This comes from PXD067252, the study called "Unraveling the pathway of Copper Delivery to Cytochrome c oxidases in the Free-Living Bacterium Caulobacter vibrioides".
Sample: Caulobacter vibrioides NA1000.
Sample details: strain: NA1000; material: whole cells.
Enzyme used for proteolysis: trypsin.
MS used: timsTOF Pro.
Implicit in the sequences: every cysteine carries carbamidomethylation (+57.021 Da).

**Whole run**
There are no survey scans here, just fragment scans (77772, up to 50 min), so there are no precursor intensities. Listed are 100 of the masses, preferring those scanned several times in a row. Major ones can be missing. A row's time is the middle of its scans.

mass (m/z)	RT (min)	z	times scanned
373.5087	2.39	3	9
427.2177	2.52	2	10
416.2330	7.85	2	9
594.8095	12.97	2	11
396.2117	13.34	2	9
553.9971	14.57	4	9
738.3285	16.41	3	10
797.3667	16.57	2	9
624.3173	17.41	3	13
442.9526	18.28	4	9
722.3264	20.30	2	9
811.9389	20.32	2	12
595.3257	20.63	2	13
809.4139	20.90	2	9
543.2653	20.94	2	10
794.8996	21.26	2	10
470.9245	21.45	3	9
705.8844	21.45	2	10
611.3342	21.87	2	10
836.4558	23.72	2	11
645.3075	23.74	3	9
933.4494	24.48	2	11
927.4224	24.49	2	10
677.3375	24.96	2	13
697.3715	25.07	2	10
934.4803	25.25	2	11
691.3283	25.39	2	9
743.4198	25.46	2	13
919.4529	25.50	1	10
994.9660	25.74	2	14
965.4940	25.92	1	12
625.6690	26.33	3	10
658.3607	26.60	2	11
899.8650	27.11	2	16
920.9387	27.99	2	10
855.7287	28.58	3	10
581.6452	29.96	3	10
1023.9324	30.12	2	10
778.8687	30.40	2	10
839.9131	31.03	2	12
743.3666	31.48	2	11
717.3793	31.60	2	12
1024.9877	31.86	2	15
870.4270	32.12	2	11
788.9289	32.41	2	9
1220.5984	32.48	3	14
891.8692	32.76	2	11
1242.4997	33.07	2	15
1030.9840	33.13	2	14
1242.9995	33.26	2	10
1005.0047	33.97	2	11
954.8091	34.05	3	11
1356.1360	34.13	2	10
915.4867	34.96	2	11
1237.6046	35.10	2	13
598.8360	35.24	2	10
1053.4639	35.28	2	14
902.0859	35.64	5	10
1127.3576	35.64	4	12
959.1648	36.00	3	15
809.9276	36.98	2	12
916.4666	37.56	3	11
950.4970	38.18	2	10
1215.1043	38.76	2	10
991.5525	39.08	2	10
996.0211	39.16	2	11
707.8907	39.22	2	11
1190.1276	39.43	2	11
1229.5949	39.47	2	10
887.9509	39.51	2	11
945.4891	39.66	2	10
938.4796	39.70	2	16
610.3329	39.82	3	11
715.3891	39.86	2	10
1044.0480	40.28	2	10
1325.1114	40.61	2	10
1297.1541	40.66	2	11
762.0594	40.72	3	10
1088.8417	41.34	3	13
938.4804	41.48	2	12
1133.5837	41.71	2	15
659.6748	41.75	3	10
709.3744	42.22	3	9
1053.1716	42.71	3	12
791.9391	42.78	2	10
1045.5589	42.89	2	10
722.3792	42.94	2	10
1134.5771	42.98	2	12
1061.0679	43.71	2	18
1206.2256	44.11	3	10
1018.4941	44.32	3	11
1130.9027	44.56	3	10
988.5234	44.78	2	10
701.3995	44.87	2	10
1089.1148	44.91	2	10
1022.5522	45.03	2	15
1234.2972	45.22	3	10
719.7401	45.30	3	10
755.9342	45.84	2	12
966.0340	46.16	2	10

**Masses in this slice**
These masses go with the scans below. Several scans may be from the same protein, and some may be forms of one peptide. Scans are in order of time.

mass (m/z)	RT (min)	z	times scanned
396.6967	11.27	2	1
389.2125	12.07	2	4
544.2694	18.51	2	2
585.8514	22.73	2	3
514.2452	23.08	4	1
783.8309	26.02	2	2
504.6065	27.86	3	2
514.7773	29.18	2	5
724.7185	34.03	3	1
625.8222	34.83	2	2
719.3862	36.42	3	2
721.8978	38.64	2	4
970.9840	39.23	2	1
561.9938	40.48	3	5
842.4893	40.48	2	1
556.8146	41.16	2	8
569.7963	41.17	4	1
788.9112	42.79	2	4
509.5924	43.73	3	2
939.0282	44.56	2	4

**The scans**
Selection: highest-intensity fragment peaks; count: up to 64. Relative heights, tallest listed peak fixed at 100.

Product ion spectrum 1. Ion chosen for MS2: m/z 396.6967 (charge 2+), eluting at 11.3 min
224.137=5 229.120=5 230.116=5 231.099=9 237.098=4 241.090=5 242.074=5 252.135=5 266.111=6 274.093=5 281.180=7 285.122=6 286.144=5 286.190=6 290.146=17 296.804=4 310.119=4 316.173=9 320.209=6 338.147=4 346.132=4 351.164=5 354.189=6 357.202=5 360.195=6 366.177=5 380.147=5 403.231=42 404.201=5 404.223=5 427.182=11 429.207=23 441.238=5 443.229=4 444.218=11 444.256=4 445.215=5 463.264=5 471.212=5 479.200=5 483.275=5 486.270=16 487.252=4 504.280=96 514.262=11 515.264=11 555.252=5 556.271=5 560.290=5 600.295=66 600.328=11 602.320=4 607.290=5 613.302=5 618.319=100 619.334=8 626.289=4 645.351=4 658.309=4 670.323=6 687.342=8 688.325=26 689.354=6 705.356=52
Proposed peptide: SSNTLDR
Estimated confidence: 99%
Close rivals: -
Protein: Fructose-1,6-bisphosphatase (glpX, A0A0H3C840)
Peaks accounted for: 229.12 internal LD | 290.15 y2 | 403.23 y3 | 486.27 y4-H2O | 487.25 y4-NH3 | 504.28 y4 | 618.32 y5 | 687.34 y6-H2O | 688.33 y6-NH3 | 705.36 y6

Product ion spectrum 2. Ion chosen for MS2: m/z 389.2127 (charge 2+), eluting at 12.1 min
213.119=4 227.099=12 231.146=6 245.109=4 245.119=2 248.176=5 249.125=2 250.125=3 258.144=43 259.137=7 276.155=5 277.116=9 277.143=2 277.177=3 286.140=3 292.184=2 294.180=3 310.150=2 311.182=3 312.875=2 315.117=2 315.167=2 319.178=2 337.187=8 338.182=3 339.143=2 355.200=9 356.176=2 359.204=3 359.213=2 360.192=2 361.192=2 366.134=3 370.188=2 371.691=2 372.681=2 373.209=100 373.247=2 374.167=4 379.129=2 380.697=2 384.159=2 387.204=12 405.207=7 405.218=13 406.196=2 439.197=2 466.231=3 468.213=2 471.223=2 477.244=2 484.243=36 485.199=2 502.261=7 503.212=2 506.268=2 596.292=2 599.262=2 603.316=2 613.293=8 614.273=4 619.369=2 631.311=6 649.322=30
Proposed peptide: no confident match

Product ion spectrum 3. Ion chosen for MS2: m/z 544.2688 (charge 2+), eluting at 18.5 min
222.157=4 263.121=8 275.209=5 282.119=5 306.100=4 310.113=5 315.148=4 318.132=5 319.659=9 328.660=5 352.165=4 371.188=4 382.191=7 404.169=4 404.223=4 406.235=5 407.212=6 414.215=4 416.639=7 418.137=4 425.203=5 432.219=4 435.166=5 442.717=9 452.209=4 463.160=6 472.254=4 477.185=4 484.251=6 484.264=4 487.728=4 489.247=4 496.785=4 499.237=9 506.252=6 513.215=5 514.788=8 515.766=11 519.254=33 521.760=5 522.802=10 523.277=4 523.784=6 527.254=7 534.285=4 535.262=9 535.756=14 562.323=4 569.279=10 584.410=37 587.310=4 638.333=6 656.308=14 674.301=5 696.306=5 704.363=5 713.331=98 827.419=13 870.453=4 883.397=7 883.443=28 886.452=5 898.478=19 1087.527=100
Proposed peptide: GFGLGHSQER
Estimated confidence: 99%
Close rivals: -
Protein: ADP-heptose:LPS heptosyltransferase (CCNA_03416, A0A0H3CD77)
Peaks accounted for: 282.12 internal GHS | 319.66 b7-H2O++ | 328.66 b7++ | 414.22 b5-H2O | 432.22 b5 | 515.77 y9++ | 519.25 y4 | 535.26 parent-H2O++ | 535.76 parent-NH3++ | 569.28 b6 | 656.31 b7 | 696.31 y6-NH3 | 713.33 y6 | 883.44 y8 | 1087.53 parent

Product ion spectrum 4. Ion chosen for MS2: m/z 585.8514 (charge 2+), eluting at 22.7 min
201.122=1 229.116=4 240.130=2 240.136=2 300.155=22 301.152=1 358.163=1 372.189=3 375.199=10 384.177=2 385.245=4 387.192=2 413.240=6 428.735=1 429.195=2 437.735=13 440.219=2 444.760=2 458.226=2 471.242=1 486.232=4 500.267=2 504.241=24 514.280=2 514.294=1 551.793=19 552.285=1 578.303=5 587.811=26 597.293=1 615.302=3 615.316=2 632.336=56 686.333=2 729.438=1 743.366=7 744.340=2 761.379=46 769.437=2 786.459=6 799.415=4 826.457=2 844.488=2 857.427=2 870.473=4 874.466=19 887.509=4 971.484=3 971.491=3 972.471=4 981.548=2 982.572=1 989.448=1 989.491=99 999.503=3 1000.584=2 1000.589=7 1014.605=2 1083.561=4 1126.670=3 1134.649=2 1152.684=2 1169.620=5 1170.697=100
Proposed peptide: AVITGSTLRPR
Estimated confidence: 90%
Close rivals: -
Protein: NAD(P)H quinone oxidoreductase, PIG3 family (CCNA_03402, A0A0H3CBI0)
Peaks accounted for: 385.25 b4 | 729.44 y6 | 769.44 y7-NH3 | 786.46 y7 | 870.47 y8-NH3 | 887.51 y8 | 982.57 y9-H2O | 1000.59 y9 | 1170.70 parent

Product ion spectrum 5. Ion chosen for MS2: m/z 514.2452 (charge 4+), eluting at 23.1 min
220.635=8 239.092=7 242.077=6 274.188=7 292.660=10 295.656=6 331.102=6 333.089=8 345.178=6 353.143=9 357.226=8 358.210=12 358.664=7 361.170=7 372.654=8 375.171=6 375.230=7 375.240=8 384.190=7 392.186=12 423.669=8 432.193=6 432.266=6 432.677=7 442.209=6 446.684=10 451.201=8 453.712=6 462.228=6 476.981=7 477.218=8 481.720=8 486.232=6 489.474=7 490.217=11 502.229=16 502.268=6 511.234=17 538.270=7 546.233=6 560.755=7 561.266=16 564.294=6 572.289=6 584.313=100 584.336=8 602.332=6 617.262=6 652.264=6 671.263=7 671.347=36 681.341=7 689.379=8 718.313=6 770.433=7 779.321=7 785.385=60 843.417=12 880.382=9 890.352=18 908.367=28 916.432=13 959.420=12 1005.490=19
Proposed peptide: DGCVHTHTLVMNSST[-18.0106]GTVR
Estimated confidence: 15%
Close rivals: DGCVHTHTLVMNSS[-18.0106]TGTVR [10%]; DGCVHTHTLVMNSSTGT[-18.0106]VR [10%]; none of these [65%]
The site of the modification is ambiguous.
Protein: Fructose-1,6-bisphosphatase (glpX, A0A0H3C840), if the peptide is right
Fragments explained for the first candidate: 274.19 y2 | 292.66 y6-H2O++ | 333.09 b3 | 345.18 y7++ | 357.23 y3-H2O | 358.21 y3-NH3 | 375.23 y3 | 432.19 internal VMNS | 477.22 internal HTHT | 502.23 b9-H2O++ | 511.23 b9++ | 560.76 b10++ | 584.31 y6-H2O | 602.33 y6 | 652.26 b6-H2O | 671.35 y7-H2O | 718.31 b13-NH3++ | 785.39 y8-H2O | 890.35 b8-H2O | 908.37 b8 | 916.43 y9-H2O

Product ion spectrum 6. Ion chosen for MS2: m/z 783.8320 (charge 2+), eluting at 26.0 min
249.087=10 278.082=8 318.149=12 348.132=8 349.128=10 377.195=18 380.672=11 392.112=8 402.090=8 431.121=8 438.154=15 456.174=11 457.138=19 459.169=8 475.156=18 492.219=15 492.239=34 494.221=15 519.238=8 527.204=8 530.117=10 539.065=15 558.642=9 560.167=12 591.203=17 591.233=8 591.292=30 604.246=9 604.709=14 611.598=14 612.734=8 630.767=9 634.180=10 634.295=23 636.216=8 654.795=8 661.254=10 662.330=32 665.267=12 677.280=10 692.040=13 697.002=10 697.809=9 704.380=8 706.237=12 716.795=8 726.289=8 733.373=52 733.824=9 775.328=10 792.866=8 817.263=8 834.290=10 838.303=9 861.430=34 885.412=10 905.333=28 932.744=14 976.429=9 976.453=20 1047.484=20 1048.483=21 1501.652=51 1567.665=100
Proposed peptide: GDEM[+15.9949]AADQAAVDAMR
Estimated confidence: 99%
Close rivals: -
Protein: Fructose-1,6-bisphosphatase (glpX, A0A0H3C840)
Peaks accounted for: 377.20 y3 | 392.11 internal DEM[+15.9949] | 431.12 b4-H2O | 456.17 b5-CH4SO | 492.22 y4 | 591.20 b6 | 591.29 y5 | 662.33 y6 | 697.81 y13++ | 706.24 b7 | 733.37 y7 | 775.33 parent-NH3++ | 817.26 b8-NH3 | 834.29 b8 | 861.43 y8 | 905.33 b9 | 976.45 y9 | 1047.48 y10 | 1048.48 y10 isotope

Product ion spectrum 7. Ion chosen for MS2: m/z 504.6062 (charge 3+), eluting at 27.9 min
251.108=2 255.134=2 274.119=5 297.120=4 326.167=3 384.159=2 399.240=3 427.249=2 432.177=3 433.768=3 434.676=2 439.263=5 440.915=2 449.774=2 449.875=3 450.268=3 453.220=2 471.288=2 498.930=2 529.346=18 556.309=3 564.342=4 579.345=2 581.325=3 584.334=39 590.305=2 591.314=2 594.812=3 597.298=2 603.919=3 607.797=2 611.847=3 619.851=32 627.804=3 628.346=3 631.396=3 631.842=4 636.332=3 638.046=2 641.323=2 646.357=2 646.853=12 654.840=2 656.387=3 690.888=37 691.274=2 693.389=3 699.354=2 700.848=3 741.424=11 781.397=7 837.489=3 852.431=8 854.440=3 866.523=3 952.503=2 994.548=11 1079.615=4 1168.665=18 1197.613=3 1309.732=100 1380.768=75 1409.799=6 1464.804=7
Proposed peptide: MAAAGVNRPDLLQR
Estimated confidence: 90%
Close rivals: -
Protein: NAD(P)H quinone oxidoreductase, PIG3 family (CCNA_03402, A0A0H3CBI0)
Peaks accounted for: 274.12 b3 | 498.93 parent-NH3+++ | 529.35 y4 | 584.33 y10++ | 619.85 y11++ | 646.36 y12-H2O++ | 646.85 y12-NH3++ | 690.89 y13++ | 741.42 y6 | 994.55 y8-NH3 | 1309.73 y12 | 1380.77 y13

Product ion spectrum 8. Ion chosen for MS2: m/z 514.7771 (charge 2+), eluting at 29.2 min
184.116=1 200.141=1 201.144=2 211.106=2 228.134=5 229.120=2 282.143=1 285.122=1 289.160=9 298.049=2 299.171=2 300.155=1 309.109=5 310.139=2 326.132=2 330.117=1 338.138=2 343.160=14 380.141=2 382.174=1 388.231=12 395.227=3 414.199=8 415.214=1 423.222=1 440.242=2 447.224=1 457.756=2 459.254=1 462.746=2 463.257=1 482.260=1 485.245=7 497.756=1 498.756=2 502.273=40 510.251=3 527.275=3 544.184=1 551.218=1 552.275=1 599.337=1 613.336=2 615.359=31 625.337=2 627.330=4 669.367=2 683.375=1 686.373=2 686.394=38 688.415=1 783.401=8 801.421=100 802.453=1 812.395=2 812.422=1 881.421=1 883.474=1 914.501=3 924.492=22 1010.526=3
Proposed peptide: NLDALNVGGR
Estimated confidence: 99%
Close rivals: -
Protein: NAD(P)H quinone oxidoreductase, PIG3 family (CCNA_03402, A0A0H3CBI0)
Peaks accounted for: 200.14 a2 | 211.11 b2-NH3 | 228.13 b2 | 229.12 internal LD | 289.16 y3 | 299.17 internal ALN | 300.16 internal LDA | 326.13 b3-NH3 | 343.16 b3 | 388.23 y4 | 414.20 b4 | 457.76 y9++ | 485.25 y5-NH3 | 502.27 y5 | 510.25 b5-NH3 | 527.28 b5 | 615.36 y6 | 669.37 y7-NH3 | 686.39 y7 | 783.40 y8-H2O | 801.42 y8 | 914.50 y9

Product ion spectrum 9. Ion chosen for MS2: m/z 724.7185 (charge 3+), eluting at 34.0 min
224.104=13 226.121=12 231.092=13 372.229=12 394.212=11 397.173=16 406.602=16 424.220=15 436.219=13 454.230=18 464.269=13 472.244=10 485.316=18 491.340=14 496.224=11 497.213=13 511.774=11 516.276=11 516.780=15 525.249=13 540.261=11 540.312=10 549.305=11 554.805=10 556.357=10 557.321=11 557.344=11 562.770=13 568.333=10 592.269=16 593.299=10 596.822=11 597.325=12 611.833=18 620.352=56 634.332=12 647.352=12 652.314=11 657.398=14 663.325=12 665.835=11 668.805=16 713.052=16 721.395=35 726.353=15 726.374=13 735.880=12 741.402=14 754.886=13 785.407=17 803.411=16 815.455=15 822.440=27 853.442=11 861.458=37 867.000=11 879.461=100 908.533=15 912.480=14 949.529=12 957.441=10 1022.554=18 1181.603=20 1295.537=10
Proposed peptide: AGETLLVHGGTSGIGTTAIAM[+15.9949]AK
Estimated confidence: 90%
Close rivals: -
Protein: NAD(P)H quinone oxidoreductase, PIG3 family (CCNA_03402, A0A0H3CBI0)
Peaks accounted for: 436.22 y4 | 454.23 b5-H2O | 472.24 b5 | 516.28 y11-H2O++ | 516.78 y11-NH3++ | 549.31 y5 | 620.35 y6 | 647.35 b14++ | 657.40 y7-CH4SO | 721.40 y7 | 726.37 b16++ | 735.88 y16-H2O++ | 785.41 y17-H2O++ | 803.41 b18-H2O++ | 822.44 y8 | 861.46 y9-H2O | 879.46 y9 | 1022.55 y21++

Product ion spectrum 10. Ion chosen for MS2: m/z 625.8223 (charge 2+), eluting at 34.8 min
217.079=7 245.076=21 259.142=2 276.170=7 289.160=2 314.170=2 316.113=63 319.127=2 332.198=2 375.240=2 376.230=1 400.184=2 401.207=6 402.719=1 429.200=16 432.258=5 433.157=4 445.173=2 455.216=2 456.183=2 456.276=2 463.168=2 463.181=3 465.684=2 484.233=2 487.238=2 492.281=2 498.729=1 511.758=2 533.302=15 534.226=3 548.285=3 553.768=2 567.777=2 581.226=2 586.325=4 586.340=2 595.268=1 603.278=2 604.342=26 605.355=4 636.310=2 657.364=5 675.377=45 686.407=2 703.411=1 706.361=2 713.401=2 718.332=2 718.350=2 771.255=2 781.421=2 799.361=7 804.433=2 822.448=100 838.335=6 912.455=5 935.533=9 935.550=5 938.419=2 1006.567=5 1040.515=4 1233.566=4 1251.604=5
Proposed peptide: DEAIFAATGVTR
Estimated confidence: 99%
Close rivals: -
Protein: Fructose-1,6-bisphosphatase (glpX, A0A0H3C840)
Peaks accounted for: 217.08 a2 | 245.08 b2 | 259.14 y2-NH3 | 276.17 y2 | 314.17 internal EAI | 316.11 b3 | 332.20 internal AIF | 375.24 y3 | 402.72 y8-H2O++ | 429.20 b4 | 432.26 y4 | 533.30 y5 | 586.33 y6-H2O | 604.34 y6 | 657.36 y7-H2O | 675.38 y7 | 718.33 b7 | 804.43 y8-H2O | 822.45 y8 | 935.53 y9 | 1006.57 y10

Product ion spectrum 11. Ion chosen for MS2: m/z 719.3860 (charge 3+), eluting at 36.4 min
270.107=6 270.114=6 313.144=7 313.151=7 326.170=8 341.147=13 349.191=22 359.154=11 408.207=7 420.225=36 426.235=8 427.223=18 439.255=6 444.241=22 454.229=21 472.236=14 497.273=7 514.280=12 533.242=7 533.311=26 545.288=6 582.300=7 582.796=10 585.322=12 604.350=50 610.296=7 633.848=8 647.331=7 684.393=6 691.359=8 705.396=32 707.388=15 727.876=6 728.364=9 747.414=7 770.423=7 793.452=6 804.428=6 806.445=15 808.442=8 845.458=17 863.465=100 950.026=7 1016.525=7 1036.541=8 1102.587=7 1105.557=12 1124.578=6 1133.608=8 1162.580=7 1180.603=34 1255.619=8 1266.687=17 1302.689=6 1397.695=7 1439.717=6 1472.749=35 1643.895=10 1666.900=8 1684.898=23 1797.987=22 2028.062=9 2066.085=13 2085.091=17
Relative to scan 9, the neutral mass is about 16.00 Da lighter. The peaks in common include scan 9's b5. Moved by the same mass: scan 9's y4 to 420.23, y5 to 533.31, y6 to 604.35, y7 to 705.40, y8 to 806.45.
Proposed peptide: AGETLLVHGGTSGIGTTAIAMAK
Estimated confidence: 99%
Close rivals: -
Protein: NAD(P)H quinone oxidoreductase, PIG3 family (CCNA_03402, A0A0H3CBI0)
Peaks accounted for: 341.15 b4-H2O | 349.19 y3 | 359.15 b4 | 420.23 y4 | 454.23 b5-H2O | 472.24 b5 | 533.31 y5 | 585.32 b6 | 604.35 y6 | 647.33 b14++ | 684.39 b7 | 705.40 y7 | 727.88 y16-H2O++ | 728.36 y16-NH3++ | 806.45 y8 | 845.46 y9-H2O | 863.47 y9 | 950.03 y20++ | 1016.53 y11-NH3 | 1036.54 b11 | 1102.59 y12-H2O | 1105.56 b12-H2O | 1162.58 b13-H2O | 1180.60 b13 | 1472.75 y16 | 1666.90 y18-H2O | 1684.90 y18 | 1797.99 y19 | 2028.06 y21 | 2085.09 y22

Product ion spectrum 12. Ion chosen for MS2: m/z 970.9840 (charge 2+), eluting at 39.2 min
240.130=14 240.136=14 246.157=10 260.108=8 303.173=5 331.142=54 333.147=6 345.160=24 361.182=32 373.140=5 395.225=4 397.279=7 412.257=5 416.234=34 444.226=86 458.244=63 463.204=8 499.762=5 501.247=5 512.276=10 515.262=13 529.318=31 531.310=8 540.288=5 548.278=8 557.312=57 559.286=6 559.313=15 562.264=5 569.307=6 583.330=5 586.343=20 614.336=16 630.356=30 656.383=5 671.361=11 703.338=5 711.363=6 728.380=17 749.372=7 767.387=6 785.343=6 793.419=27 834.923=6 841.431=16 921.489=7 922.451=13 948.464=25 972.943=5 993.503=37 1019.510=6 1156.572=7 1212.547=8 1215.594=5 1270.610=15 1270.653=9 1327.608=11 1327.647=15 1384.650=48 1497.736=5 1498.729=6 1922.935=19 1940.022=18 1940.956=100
Proposed peptide: VCALLGGGGYAEYAVVDAR
Estimated confidence: 99%
Close rivals: -
Protein: NAD(P)H quinone oxidoreductase, PIG3 family (CCNA_03402, A0A0H3CBI0)
Peaks accounted for: 246.16 y2 | 260.11 b2 | 331.14 b3 | 345.16 internal CAL | 361.18 y3 | 416.23 a4 | 444.23 b4 | 458.24 internal CALL | 529.32 a5 | 557.31 b5 | 559.31 y5 | 586.34 a6 | 614.34 b6 | 630.36 y6 | 671.36 b7 | 728.38 b8 | 749.37 y15++ | 767.39 b9-H2O | 793.42 y7 | 841.43 y17++ | 922.45 y8 | 948.46 b10 | 993.50 y9 | 1019.51 b11 | 1156.57 y10 | 1270.61 y12 | 1327.65 y13 | 1384.65 y14 | 1497.74 y15 | 1498.73 y15 isotope | 1940.96 parent

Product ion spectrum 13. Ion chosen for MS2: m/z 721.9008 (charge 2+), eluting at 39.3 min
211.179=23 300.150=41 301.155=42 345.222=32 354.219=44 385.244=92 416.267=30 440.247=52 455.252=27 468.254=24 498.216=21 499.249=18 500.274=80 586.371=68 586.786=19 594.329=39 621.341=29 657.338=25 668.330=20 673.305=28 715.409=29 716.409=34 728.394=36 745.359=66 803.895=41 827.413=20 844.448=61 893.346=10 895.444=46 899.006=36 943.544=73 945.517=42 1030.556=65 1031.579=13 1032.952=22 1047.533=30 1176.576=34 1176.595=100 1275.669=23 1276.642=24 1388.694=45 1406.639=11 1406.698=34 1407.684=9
Proposed peptide: IADISVEEAVAAVR
Estimated confidence: 99%
Close rivals: -
Protein: ADP-heptose:LPS heptosyltransferase (CCNA_03416, A0A0H3CD77)
Peaks accounted for: 300.15 b3 | 345.22 y3 | 416.27 y4 | 500.27 b5 | 586.37 y6 | 715.41 y7 | 728.39 b7 | 827.41 y8-NH3 | 844.45 y8 | 1030.56 y10

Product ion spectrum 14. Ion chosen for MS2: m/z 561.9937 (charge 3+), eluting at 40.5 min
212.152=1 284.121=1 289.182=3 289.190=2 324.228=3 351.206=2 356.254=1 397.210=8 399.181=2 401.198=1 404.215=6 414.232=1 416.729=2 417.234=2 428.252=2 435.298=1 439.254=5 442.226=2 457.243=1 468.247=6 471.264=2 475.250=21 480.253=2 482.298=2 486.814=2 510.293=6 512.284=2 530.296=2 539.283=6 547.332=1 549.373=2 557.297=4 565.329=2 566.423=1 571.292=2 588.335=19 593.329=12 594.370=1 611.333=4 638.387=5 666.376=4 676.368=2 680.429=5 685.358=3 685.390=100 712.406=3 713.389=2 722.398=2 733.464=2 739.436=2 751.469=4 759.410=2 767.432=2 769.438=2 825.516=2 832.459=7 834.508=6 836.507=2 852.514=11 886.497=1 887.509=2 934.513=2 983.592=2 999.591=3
Proposed peptide: LKPIIDATFPLADAAK
Estimated confidence: 99%
Close rivals: -
Protein: NAD(P)H quinone oxidoreductase, PIG3 family (CCNA_03402, A0A0H3CBI0)
Peaks accounted for: 289.19 y3 | 324.23 internal PII | 397.21 internal PLAD | 404.22 y4 | 416.73 y8++ | 417.23 y8++ isotope | 435.30 b4-NH3 | 439.25 internal PIID | 457.24 y5-H2O | 468.25 internal PLADA | 475.25 y5 | 510.29 internal PIIDA | 539.28 internal PLADAA | 588.34 y6 | 680.43 b6 | 685.39 y7 | 713.39 y14-NH3++ | 733.46 b7-H2O | 751.47 b7 | 769.44 b15++ | 832.46 y8 | 834.51 b8-H2O | 852.51 b8 | 999.59 b9

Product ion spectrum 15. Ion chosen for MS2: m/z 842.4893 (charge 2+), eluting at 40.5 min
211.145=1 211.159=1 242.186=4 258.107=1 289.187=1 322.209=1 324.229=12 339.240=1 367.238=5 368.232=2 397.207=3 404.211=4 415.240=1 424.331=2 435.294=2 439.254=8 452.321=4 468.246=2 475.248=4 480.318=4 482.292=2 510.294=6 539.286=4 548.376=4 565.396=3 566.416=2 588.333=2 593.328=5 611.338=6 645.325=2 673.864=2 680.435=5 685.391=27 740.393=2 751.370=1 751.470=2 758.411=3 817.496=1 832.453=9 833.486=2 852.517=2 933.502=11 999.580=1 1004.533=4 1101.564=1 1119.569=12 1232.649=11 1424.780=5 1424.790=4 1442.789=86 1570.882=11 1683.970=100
Same neutral mass as scan 14, in a different charge state and at about the same time. Recurring here: that scan's b8, b9, y3, y4, y5, y6, y7 and y8.
Proposed peptide: LKPIIDATFPLADAAK
Estimated confidence: 99%
Close rivals: -
Protein: NAD(P)H quinone oxidoreductase, PIG3 family (CCNA_03402, A0A0H3CBI0)
Peaks accounted for: 211.15 internal PI | 242.19 b2 | 258.11 internal ADA | 289.19 y3 | 322.21 b3-NH3 | 324.23 internal PII | 339.24 b3 | 397.21 internal PLAD | 404.21 y4 | 424.33 a4 | 435.29 b4-NH3 | 439.25 internal PIID | 452.32 b4 | 468.25 internal PLADA | 475.25 y5 | 510.29 internal PIIDA | 548.38 b5-NH3 | 588.33 y6 | 611.34 internal PIIDAT | 680.44 b6 | 685.39 y7 | 751.47 b7 | 832.45 y8 | 833.49 parent-H2O++ | 852.52 b8 | 933.50 y9 | 999.58 b9 | 1004.53 y10 | 1101.56 y11-H2O | 1119.57 y11 | 1232.65 y12 | 1424.78 y14-H2O | 1442.79 y14 | 1570.88 y15 | 1683.97 parent

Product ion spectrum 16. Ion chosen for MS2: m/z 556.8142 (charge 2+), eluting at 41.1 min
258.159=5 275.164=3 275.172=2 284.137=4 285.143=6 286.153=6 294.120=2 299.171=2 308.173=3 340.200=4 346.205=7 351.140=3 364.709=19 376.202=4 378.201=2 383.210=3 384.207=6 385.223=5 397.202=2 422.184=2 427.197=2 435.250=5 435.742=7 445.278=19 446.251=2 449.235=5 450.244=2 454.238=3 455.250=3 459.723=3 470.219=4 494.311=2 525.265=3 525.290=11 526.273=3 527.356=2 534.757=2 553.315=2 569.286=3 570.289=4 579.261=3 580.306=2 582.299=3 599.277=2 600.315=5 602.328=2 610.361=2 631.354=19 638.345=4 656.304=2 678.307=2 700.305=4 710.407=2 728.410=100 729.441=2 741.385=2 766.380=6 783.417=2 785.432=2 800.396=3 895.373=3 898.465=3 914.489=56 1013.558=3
Proposed peptide: VVWPWVAAGK
Estimated confidence: 99%
Close rivals: -
Protein: NAD(P)H quinone oxidoreductase, PIG3 family (CCNA_03402, A0A0H3CBI0)
Peaks accounted for: 258.16 internal VW-CO | 275.17 y3 | 284.14 internal WP | 286.15 internal VW | 299.17 internal VAAG | 346.21 y4 | 364.71 y7++ | 383.21 internal VWP | 385.22 b3 | 445.28 y5 | 449.24 y8-NH3++ | 470.22 internal WPW | 569.29 internal VWPW | 631.35 y6 | 728.41 y7 | 914.49 y8 | 1013.56 y9

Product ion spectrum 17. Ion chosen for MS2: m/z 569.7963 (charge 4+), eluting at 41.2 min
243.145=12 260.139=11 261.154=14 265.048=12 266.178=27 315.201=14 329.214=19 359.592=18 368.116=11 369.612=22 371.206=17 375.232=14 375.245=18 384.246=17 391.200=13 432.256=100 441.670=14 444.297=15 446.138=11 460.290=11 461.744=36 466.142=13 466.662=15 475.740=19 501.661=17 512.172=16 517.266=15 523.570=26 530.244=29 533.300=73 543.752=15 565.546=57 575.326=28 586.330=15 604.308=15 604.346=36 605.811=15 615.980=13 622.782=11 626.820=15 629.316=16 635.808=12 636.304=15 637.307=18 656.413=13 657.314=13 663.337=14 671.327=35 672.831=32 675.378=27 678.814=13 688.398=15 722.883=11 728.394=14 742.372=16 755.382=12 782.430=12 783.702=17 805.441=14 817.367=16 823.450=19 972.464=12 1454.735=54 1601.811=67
Compared with scan 10, the neutral mass is about 1025.53 Da heavier. Recurring here: that scan's y3, y4, y5, y6 and y7. Shifted by that mass: that scan's b4 to 1454.74 (b12 here).
Proposed peptide: YDLHEIVRDEAIFAATGVTR
Estimated confidence: 90%
Close rivals: -
Protein: Fructose-1,6-bisphosphatase (glpX, A0A0H3C840)
Peaks accounted for: 371.21 internal VRD | 375.23 y3 | 391.20 internal FAAT | 432.26 y4 | 533.30 y5 | 565.55 parent-NH3++++ | 586.33 y6-H2O | 604.35 y6 | 635.81 b10++ | 671.33 b11++ | 675.38 y7 | 1454.74 b12 | 1601.81 b13

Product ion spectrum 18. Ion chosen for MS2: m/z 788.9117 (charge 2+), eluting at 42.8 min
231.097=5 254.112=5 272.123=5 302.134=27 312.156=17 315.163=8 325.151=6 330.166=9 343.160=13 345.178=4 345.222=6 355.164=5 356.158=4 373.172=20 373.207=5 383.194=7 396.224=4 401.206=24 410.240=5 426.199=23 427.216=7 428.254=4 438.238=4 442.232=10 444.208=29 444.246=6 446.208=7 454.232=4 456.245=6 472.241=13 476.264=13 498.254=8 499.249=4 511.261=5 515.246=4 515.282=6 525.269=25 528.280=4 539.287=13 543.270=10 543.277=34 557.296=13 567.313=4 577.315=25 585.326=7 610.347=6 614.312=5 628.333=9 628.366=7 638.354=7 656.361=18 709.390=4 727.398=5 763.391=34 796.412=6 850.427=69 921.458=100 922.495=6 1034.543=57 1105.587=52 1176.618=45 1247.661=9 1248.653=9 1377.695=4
Proposed peptide: VTEAAAIASWTMLGR
Estimated confidence: 99%
Close rivals: -
Protein: Fructose-1,6-bisphosphatase (glpX, A0A0H3C840)
Peaks accounted for: 231.10 internal TE | 254.11 internal EAA-H2O | 272.12 internal EAA | 302.13 internal TEA | 312.16 b3-H2O | 330.17 b3 | 343.16 internal EAAA | 345.22 y3 | 373.17 internal TEAA | 373.21 a4 | 383.19 b4-H2O | 401.21 b4 | 444.25 a5 | 454.23 b5-H2O | 472.24 b5 | 476.26 y4 | 515.28 a6 | 525.27 b6-H2O | 543.28 b6 | 577.32 y5 | 628.37 a7 | 638.35 b7-H2O | 656.36 b7 | 709.39 b8-H2O | 727.40 b8 | 763.39 y6 | 796.41 b9-H2O | 850.43 y7 | 921.46 y8 | 1034.54 y9 | 1105.59 y10 | 1176.62 y11 | 1247.66 y12

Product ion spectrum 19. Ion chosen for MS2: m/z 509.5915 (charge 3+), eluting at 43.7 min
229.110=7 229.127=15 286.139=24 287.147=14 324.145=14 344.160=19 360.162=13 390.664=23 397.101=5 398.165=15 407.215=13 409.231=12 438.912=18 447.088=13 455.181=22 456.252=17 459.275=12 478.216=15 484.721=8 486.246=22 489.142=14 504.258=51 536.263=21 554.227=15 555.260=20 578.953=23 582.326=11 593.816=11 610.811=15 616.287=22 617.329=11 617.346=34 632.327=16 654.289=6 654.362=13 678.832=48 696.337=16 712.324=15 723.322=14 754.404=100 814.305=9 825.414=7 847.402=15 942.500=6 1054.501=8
Proposed peptide: GIGDLMWHLPTMR
Estimated confidence: 99%
Close rivals: -
Protein: ADP-heptose:LPS heptosyltransferase (CCNA_03416, A0A0H3CD77)
Peaks accounted for: 286.14 internal IGD | 360.16 internal DLM | 407.22 y3 | 456.25 b5 | 486.25 y4-H2O | 504.26 y4 | 536.26 y8++ | 617.35 y5 | 678.83 y11++ | 754.40 y6 | 1054.50 y8-NH3

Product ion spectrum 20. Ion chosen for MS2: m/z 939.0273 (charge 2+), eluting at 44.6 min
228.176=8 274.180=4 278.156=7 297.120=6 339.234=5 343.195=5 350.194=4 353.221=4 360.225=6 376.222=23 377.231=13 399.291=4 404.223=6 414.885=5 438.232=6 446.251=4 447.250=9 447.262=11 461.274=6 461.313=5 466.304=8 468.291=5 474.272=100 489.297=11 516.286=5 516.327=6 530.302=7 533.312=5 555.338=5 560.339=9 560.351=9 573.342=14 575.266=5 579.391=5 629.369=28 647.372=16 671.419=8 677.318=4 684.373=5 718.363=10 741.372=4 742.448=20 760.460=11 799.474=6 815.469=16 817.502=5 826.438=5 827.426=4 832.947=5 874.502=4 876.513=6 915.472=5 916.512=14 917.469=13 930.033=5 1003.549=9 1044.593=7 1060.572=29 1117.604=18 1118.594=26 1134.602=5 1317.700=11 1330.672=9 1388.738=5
Proposed peptide: IVYIASLGGSTLEVPVMK
Estimated confidence: 99%
Close rivals: -
Protein: NAD(P)H quinone oxidoreductase, PIG3 family (CCNA_03402, A0A0H3CBI0)
Peaks accounted for: 278.16 y2 | 376.22 b3 | 447.26 internal VYIA | 474.27 y4 | 560.34 b5 | 573.34 y5 | 629.37 b6-H2O | 647.37 b6 | 684.37 y6-H2O | 742.45 b7-H2O | 760.46 b7 | 799.47 b8-H2O | 815.47 y7 | 832.95 y16++ | 874.50 b9 | 916.51 y8 | 930.03 parent-H2O++ | 1003.55 y9 | 1060.57 y10 | 1117.60 y11 | 1317.70 y13 | 1388.74 y14

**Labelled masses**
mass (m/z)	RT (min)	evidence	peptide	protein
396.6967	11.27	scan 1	SSNTLDR	glpX
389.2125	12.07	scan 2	unknown	-
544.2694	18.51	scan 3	GFGLGHSQER	ADP-heptose:LPS heptosyltransferase (A0A0H3CD77)
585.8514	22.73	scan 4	AVITGSTLRPR	NAD(P)H quinone oxidoreductase, PIG3 family (A0A0H3CBI0)
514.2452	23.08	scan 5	DGCVHTHTLVMNSST[-18.0106]GTVR (only a guess)	glpX, if the peptide is right
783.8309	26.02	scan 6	GDEM[+15.9949]AADQAAVDAMR	glpX
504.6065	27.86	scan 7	MAAAGVNRPDLLQR	NAD(P)H quinone oxidoreductase, PIG3 family (A0A0H3CBI0)
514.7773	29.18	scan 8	NLDALNVGGR	NAD(P)H quinone oxidoreductase, PIG3 family (A0A0H3CBI0)
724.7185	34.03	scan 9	AGETLLVHGGTSGIGTTAIAM[+15.9949]AK	NAD(P)H quinone oxidoreductase, PIG3 family (A0A0H3CBI0)
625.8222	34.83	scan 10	DEAIFAATGVTR	glpX
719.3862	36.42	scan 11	AGETLLVHGGTSGIGTTAIAMAK	NAD(P)H quinone oxidoreductase, PIG3 family (A0A0H3CBI0)
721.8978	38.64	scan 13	IADISVEEAVAAVR	ADP-heptose:LPS heptosyltransferase (A0A0H3CD77)
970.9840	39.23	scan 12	VCALLGGGGYAEYAVVDAR	NAD(P)H quinone oxidoreductase, PIG3 family (A0A0H3CBI0)
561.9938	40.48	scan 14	LKPIIDATFPLADAAK	NAD(P)H quinone oxidoreductase, PIG3 family (A0A0H3CBI0)
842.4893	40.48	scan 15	LKPIIDATFPLADAAK	NAD(P)H quinone oxidoreductase, PIG3 family (A0A0H3CBI0)
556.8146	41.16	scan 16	VVWPWVAAGK	NAD(P)H quinone oxidoreductase, PIG3 family (A0A0H3CBI0)
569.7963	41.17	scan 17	YDLHEIVRDEAIFAATGVTR	glpX
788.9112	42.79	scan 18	VTEAAAIASWTMLGR	glpX
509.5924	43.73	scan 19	GIGDLMWHLPTMR	ADP-heptose:LPS heptosyltransferase (A0A0H3CD77)
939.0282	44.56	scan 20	IVYIASLGGSTLEVPVMK	NAD(P)H quinone oxidoreductase, PIG3 family (A0A0H3CBI0)

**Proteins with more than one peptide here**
- Scans 1, 6, 10, 17 and 18: 5 peptides of Fructose-1,6-bisphosphatase (glpX, A0A0H3C840). These scans cover residues 2-8, 17-46 and 261-280 of its 317 residues. Scan 5 may belong here too.
- Scans 3, 13 and 19: 3 peptides of ADP-heptose:LPS heptosyltransferase (CCNA_03416, A0A0H3CD77). These scans cover residues 18-30, 118-127 and 307-320 of its 333 residues.
- Scans 4, 7, 8, 9, 11, 12, 14, 15, 16 and 20: 8 peptides of NAD(P)H quinone oxidoreductase, PIG3 family (CCNA_03402, A0A0H3CBI0). These scans cover residues 39-52, 87-105, 141-163, 223-250, 256-266 and 281-306 of its 324 residues.